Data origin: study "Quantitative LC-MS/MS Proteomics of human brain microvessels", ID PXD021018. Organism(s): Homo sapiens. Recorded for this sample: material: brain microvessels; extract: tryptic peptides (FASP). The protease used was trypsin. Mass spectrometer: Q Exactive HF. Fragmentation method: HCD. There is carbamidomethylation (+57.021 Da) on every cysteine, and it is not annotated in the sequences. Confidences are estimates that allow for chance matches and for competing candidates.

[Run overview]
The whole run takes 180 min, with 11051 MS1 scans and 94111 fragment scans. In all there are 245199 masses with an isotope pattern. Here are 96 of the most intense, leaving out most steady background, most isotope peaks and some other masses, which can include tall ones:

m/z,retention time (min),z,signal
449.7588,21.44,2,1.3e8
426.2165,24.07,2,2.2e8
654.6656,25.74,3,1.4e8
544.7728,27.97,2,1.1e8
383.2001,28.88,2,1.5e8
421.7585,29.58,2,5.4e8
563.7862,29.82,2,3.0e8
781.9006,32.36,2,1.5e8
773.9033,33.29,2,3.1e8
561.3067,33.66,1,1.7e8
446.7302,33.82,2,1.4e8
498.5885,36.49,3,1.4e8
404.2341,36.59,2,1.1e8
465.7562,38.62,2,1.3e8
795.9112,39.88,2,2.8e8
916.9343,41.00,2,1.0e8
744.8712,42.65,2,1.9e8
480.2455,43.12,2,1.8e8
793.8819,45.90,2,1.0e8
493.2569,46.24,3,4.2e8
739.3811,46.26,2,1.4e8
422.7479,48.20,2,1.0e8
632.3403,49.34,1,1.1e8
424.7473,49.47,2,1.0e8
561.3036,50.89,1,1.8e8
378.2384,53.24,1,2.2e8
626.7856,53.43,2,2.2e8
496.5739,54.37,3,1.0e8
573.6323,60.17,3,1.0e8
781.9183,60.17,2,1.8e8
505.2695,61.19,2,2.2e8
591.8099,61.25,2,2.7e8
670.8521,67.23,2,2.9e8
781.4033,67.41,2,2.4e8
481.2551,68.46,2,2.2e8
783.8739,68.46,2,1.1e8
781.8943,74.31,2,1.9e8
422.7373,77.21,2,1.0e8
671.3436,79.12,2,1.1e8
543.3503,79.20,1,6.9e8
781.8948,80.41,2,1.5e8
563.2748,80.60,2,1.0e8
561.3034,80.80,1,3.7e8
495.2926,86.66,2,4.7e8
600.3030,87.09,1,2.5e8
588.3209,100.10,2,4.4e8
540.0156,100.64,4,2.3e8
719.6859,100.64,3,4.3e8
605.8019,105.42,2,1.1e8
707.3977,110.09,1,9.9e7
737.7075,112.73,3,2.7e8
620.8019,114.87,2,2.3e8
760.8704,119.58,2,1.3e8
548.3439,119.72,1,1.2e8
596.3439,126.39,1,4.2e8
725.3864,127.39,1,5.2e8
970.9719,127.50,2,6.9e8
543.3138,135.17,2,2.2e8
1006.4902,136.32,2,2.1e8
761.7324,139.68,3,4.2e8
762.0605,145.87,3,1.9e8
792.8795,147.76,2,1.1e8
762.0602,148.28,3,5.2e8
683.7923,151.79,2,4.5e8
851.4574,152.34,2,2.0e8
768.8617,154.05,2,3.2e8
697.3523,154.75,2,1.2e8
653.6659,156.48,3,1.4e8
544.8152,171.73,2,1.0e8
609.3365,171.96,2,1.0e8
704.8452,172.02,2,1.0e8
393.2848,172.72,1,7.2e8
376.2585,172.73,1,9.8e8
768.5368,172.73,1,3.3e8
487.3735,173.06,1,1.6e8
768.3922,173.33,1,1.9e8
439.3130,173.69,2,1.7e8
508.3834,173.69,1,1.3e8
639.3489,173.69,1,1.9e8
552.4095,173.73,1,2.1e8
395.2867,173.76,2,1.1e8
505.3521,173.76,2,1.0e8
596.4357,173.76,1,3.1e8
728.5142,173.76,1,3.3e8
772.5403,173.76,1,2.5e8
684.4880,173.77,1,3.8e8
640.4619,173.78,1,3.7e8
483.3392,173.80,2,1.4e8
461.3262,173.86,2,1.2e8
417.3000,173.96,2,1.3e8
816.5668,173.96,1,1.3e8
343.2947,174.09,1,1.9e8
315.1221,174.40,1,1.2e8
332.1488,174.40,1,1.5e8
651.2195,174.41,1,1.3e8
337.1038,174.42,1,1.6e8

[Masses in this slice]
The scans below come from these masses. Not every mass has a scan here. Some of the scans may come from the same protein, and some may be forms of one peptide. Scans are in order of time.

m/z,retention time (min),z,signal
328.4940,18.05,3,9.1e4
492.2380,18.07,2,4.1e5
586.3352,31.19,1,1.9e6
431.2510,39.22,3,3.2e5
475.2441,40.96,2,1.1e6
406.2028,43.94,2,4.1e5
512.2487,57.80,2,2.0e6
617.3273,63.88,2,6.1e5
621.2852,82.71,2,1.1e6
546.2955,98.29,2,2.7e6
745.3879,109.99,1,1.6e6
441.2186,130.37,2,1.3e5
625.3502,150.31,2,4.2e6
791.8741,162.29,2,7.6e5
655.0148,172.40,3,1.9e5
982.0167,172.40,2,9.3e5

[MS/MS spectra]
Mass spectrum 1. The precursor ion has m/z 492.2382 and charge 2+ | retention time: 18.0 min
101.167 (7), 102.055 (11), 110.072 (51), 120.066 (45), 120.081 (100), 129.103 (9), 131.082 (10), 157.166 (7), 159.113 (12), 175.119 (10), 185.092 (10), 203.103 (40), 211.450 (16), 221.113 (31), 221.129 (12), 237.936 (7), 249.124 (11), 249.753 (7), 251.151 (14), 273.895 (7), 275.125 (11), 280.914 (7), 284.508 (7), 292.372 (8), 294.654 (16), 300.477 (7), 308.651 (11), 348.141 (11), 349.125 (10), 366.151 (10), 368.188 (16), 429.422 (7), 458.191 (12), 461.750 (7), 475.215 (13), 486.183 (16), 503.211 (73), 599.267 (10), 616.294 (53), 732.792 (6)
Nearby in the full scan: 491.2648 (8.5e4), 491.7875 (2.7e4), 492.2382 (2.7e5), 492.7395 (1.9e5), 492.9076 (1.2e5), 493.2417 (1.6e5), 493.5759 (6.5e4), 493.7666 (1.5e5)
Proposed sequence: NNHHLFTT - 99%
From: Tight junction protein 1 (TJP1, Q07157)
Annotation:
y1 120.066
y2 221.113
b3 366.151
b4 503.211
b5 616.294
b5++ 308.651
y1-H2O 102.055
y2-H2O 203.103
b3-H2O 348.141
b3-NH3 349.125
b4-NH3 486.183
b5-NH3 599.267
a4 475.215
internal-FT-CO 221.129
internal-FT 249.124
internal-HL 251.151
internal-HH 275.125
imm. H 110.072
imm. F 120.081

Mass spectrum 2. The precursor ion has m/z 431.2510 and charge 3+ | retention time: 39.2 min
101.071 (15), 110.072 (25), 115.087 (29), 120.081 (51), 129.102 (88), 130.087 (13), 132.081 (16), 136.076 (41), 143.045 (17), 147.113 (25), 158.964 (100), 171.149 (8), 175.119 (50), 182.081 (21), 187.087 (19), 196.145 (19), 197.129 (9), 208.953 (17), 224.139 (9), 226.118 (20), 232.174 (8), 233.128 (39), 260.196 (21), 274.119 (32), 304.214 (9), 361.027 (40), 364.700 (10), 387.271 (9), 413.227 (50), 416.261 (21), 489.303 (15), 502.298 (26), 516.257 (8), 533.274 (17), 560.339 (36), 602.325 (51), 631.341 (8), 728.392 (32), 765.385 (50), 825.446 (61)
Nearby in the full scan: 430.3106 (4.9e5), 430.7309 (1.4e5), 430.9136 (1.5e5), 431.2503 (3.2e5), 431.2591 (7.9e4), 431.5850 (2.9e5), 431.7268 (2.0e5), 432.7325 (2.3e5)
Proposed sequence: PQLKPPEDIVR - 99%
From: Tight junction protein 1 (TJP1, Q07157)
Annotation:
y1 175.119
y3 387.271
y4 502.298
y5 631.341
y6 728.392
y6++ 364.700
y7 825.446
y7++ 413.227
b2 226.118
imm. Q 101.071

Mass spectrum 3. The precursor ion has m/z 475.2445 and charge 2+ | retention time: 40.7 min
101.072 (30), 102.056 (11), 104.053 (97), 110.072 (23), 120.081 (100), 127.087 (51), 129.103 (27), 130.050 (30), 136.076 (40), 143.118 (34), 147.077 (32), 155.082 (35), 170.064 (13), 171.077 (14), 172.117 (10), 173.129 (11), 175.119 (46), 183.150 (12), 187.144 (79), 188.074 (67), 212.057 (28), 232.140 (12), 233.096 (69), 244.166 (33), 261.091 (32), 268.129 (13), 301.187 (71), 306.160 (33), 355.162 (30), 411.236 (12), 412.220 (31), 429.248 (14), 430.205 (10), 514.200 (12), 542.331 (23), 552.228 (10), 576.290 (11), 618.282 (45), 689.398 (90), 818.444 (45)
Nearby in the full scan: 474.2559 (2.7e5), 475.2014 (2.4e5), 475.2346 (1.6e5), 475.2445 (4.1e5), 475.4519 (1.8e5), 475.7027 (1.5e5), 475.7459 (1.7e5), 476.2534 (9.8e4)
Proposed sequence: MEFIQGPK - 99%
From: Microtubule-associated protein 2 (MAP2, P11137)
Annotation:
y2 244.166
y3 301.187
y4 429.248
y5 542.331
y6 689.398
y7 818.444
b2 261.091
y1-H2O 129.103
y4-H2O 411.236
y4-NH3 412.220
a2 233.096
internal-GP-CO 127.087
internal-GP 155.082
imm. Q 101.072
imm. E 102.056
imm. M 104.053
imm. F 120.081

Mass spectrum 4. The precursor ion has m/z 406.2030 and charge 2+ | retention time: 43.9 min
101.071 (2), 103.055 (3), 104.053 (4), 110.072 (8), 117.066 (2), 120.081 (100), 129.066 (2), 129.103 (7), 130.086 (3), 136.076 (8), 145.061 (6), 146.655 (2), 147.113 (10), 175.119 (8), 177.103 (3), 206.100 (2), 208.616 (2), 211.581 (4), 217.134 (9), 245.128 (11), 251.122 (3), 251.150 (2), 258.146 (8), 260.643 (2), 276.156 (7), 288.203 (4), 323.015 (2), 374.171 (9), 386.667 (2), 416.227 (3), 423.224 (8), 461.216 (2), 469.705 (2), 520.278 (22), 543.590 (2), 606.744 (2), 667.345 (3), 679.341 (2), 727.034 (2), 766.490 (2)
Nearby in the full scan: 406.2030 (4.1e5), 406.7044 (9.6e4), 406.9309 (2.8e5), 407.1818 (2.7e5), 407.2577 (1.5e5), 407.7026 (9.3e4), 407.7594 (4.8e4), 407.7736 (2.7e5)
Proposed sequence: SGFPFEK - 99%
From: Protein DEK (DEK, P35659)
Annotation:
y1 147.113
y2 276.156
y3 423.224
y4 520.278
y4++ 260.643
y5 667.345
b2 145.061
y1-H2O 129.103
y1-NH3 130.086
y2-H2O 258.146
a2 117.066
internal-FP-CO 217.134
internal-FP 245.128
internal-PFE 374.171
imm. F 120.081

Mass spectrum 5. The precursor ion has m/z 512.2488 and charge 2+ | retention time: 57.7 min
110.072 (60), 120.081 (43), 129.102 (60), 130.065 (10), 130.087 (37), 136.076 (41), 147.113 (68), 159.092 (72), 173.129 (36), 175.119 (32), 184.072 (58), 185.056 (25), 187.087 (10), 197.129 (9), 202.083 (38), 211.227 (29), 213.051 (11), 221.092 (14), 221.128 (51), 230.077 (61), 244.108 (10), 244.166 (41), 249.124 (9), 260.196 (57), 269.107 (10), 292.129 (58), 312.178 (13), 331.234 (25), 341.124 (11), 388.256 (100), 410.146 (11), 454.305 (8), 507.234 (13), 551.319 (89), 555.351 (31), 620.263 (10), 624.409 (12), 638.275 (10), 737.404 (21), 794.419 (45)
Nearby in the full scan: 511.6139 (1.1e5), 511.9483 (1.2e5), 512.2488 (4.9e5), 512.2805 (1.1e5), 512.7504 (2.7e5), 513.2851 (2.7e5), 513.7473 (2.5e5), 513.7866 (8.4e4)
Proposed sequence: NDGWYGALK - 99%
From: Tight junction protein 1 (TJP1, Q07157)
Annotation:
y1 147.113
y2 260.196
y3 331.234
y4 388.256
y5 551.319
y6 737.404
y7 794.419
b2 230.077
y1-H2O 129.102
y1-NH3 130.087
b2-NH3 213.051
a2 202.083
internal-YG 221.092
internal-GW 244.108
internal-YGA 292.129
imm. Y 136.076
imm. W 159.092

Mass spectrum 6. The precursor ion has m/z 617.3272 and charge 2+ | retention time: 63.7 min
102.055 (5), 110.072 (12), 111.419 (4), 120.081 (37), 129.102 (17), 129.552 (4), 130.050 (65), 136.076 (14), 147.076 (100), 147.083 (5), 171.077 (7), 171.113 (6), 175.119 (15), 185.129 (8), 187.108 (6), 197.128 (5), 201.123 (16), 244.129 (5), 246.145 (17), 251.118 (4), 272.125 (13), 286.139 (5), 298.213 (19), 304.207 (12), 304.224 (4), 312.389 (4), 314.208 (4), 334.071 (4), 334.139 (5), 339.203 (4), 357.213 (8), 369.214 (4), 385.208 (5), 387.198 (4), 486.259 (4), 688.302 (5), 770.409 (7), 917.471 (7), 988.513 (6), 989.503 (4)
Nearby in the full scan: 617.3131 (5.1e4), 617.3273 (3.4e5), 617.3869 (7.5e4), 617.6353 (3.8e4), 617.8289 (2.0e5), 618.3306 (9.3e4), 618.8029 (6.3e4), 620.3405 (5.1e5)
Proposed sequence: KVEQGLDFAVQ - 99%
From: Microtubule-associated protein 2 (MAP2, P11137)
Annotation:
y1 147.076
y2 246.145
b3 357.213
b7 770.409
b8 917.471
b9 988.513
y1-NH3 130.050
b3-H2O 339.203
internal-GL 171.113
internal-GLD 286.139
internal-DFA 334.139
imm. E 102.055
imm. F 120.081

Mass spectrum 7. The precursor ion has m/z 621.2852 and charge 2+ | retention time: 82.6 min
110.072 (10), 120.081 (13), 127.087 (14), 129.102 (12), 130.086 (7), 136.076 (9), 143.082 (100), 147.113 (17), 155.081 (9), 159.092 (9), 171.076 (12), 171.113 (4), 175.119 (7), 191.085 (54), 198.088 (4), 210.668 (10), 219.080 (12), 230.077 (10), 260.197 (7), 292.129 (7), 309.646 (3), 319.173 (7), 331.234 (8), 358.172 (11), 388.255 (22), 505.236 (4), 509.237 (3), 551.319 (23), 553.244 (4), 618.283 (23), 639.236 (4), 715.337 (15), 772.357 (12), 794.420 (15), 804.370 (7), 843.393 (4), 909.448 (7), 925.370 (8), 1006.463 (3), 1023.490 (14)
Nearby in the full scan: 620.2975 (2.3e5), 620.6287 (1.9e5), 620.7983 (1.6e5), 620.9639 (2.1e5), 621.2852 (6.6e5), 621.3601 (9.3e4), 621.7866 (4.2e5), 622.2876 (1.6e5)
Against scan 5, the neutral mass is about 218.07 Da heavier. Shared peaks include that scan's y1, y2, y3, y4, y5 and y7.
Proposed sequence: SMNDGWYGALK - 99%
From: Tight junction protein 1 (TJP1, Q07157)
Annotation:
y1 147.113
y2 260.197
y3 331.234
y4 388.255
y5 551.319
y7 794.420
y8 909.448
y9 1023.490
b2 219.080
y1-H2O 129.102
y1-NH3 130.086
y9-NH3 1006.463
a2 191.085
internal-YGA 292.129
imm. Y 136.076
imm. W 159.092

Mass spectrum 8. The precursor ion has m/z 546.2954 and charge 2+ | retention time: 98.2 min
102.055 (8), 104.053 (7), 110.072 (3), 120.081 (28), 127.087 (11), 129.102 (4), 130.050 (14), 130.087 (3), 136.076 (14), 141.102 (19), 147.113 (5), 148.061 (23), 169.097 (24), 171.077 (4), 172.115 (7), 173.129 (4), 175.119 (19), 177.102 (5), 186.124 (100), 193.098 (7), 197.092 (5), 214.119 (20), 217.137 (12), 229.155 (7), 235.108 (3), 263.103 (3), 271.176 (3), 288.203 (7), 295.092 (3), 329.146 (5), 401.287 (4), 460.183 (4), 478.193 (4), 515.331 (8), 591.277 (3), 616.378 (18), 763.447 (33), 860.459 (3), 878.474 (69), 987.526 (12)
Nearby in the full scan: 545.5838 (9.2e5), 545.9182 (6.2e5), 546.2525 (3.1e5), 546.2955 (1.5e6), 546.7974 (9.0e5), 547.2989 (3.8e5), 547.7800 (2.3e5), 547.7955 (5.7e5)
Proposed sequence: NVDFTNIIR - 99%
From: Tight junction protein 1 (TJP1, Q07157)
Annotation:
y1 175.119
y2 288.203
y3 401.287
y4 515.331
y5 616.378
y6 763.447
y7 878.474
b2 214.119
b3 329.146
y2-NH3 271.176
y7-H2O 860.459
b2-NH3 197.092
a2 186.124
internal-DF-CO 235.108
internal-DF 263.103
internal-DFTN 478.193
imm. F 120.081

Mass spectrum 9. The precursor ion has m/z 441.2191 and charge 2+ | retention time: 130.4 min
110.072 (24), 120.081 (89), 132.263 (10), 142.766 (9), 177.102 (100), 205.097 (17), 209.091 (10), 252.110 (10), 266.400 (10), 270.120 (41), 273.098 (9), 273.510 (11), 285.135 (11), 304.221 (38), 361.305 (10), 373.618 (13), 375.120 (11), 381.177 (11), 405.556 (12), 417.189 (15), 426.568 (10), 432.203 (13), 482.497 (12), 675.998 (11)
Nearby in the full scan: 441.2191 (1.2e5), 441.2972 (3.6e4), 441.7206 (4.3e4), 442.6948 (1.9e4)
Proposed sequence: GFLFFHN - 80%
From: Olfactomedin-like protein 1 (OLFML1, Q6UWY5), if the peptide is right
Annotation:
y2 270.120
y3 417.189
b2 205.097
y2-H2O 252.110
a2 177.102
internal-FH 285.135
internal-FFH 432.203
imm. H 110.072
imm. F 120.081

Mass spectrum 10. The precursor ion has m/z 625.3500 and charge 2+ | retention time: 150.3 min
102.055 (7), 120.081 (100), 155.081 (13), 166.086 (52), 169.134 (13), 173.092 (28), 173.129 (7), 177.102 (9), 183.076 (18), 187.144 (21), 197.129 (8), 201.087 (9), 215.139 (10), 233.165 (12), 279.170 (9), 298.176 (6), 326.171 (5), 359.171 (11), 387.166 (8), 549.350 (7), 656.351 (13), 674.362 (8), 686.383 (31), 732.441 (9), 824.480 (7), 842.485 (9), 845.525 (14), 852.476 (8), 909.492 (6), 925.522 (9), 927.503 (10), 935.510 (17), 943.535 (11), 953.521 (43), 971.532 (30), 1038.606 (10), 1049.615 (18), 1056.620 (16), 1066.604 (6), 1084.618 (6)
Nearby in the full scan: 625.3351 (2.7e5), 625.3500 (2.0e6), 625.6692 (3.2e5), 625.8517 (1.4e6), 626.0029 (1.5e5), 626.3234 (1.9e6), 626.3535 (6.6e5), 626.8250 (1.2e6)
Proposed sequence: EAGFLRPVTIF - 99%
From: Tight junction protein 1 (TJP1, Q07157)
Annotation:
y1 166.086
y2 279.170
y6 732.441
y7 845.525
y9 1049.615
b2 201.087
b6 674.362
b9 971.532
b10 1084.618
b2-H2O 183.076
b4-H2O 387.166
b6-H2O 656.351
b8-H2O 852.476
b9-H2O 953.521
b10-H2O 1066.604
a1 102.055
a2 173.092
a9 943.535
a10 1056.620
internal-PV-CO 169.134
internal-TI-CO 187.144
internal-PV 197.129
internal-TI 215.139
internal-PVT 298.176
imm. F 120.081

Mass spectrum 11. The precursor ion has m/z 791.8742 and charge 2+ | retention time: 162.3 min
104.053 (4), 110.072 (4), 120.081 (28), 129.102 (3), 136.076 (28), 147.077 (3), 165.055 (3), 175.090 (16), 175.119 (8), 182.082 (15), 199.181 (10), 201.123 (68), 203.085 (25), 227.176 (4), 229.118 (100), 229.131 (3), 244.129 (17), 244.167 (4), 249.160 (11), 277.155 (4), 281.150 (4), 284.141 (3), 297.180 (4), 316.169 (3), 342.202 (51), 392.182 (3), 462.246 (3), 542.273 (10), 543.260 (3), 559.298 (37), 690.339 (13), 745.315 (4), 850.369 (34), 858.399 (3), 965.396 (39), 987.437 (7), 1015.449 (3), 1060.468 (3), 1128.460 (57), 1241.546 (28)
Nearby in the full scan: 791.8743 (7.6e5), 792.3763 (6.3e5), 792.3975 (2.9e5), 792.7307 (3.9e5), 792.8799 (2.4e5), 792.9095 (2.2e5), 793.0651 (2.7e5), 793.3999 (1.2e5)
Proposed sequence: DLLLYDCMPWTR - 99%
From: Beta-2-syntrophin (SNTB2, Q13425)
Annotation:
y1 175.119
y3 462.246
y4 559.298
y5 690.339
y6 850.369
y7 965.396
y8 1128.460
y9 1241.546
b2 229.118
b3 342.202
y4-NH3 542.273
a2 201.123
internal-LL-CO 199.181
internal-LL 227.176
internal-LY-CO 249.160
internal-LY 277.155
internal-PW 284.141
internal-LYD 392.182
imm. M 104.053
imm. Y 136.076

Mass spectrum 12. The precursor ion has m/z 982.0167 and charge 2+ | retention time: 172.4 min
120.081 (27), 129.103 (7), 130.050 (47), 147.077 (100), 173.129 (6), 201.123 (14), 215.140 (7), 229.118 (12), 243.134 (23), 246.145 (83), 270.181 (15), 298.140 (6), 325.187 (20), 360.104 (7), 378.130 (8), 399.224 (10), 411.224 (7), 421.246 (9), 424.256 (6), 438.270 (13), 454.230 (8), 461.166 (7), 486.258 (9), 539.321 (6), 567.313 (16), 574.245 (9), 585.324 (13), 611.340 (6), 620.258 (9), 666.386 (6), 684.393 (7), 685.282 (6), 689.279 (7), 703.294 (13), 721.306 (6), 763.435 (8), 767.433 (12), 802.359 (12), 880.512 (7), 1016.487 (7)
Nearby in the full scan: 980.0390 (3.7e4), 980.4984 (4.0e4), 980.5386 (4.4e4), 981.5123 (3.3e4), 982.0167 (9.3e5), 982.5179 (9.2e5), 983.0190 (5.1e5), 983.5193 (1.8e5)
Proposed sequence: GVIESVVTIEDDFITVVQ - 90%
From: Microtubule-associated protein 2 (MAP2, P11137)
Annotation:
y1 147.077
y2 246.145
b3 270.181
b4 399.224
b5 486.258
b6 585.324
b7 684.393
y1-NH3 130.050
y2-NH3 229.118
b6-H2O 567.313
b7-H2O 666.386
b8-H2O 767.433
b9-H2O 880.512
a2 129.103
internal-VT-CO 173.129
internal-VT 201.123
internal-TI 215.140
internal-IE 243.134
internal-EDD 360.104
internal-DDF 378.130
imm. F 120.081

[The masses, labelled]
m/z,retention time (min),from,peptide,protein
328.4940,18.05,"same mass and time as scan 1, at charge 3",NNHHLFTT,TJP1
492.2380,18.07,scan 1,NNHHLFTT,TJP1
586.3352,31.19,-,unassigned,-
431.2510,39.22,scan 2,PQLKPPEDIVR,TJP1
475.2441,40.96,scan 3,MEFIQGPK,MAP2
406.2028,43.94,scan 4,SGFPFEK,DEK
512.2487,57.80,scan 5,NDGWYGALK,TJP1
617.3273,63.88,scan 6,KVEQGLDFAVQ,MAP2
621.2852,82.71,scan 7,SMNDGWYGALK,TJP1
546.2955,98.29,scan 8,NVDFTNIIR,TJP1
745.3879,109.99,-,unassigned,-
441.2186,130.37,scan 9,GFLFFHN (uncertain),"OLFML1, if the peptide is right"
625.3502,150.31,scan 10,EAGFLRPVTIF,TJP1
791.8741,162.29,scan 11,DLLLYDCMPWTR,SNTB2
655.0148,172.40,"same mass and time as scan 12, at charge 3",GVIESVVTIEDDFITVVQ,MAP2
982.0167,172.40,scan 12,GVIESVVTIEDDFITVVQ,MAP2

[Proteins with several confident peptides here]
- Scans 1, 2, 5, 7, 8 and 10: 6 peptides of Tight junction protein 1 (TJP1, Q07157). These scans cover residues 472-480, 640-650, 764-771, 777-787 and 1332-1342 of its 1748 residues.
- Scans 3, 6 and 12: 3 peptides of Microtubule-associated protein 2 (MAP2, P11137). These scans cover residues 1033-1043, 1194-1201 and 1279-1296 of its 1827 residues.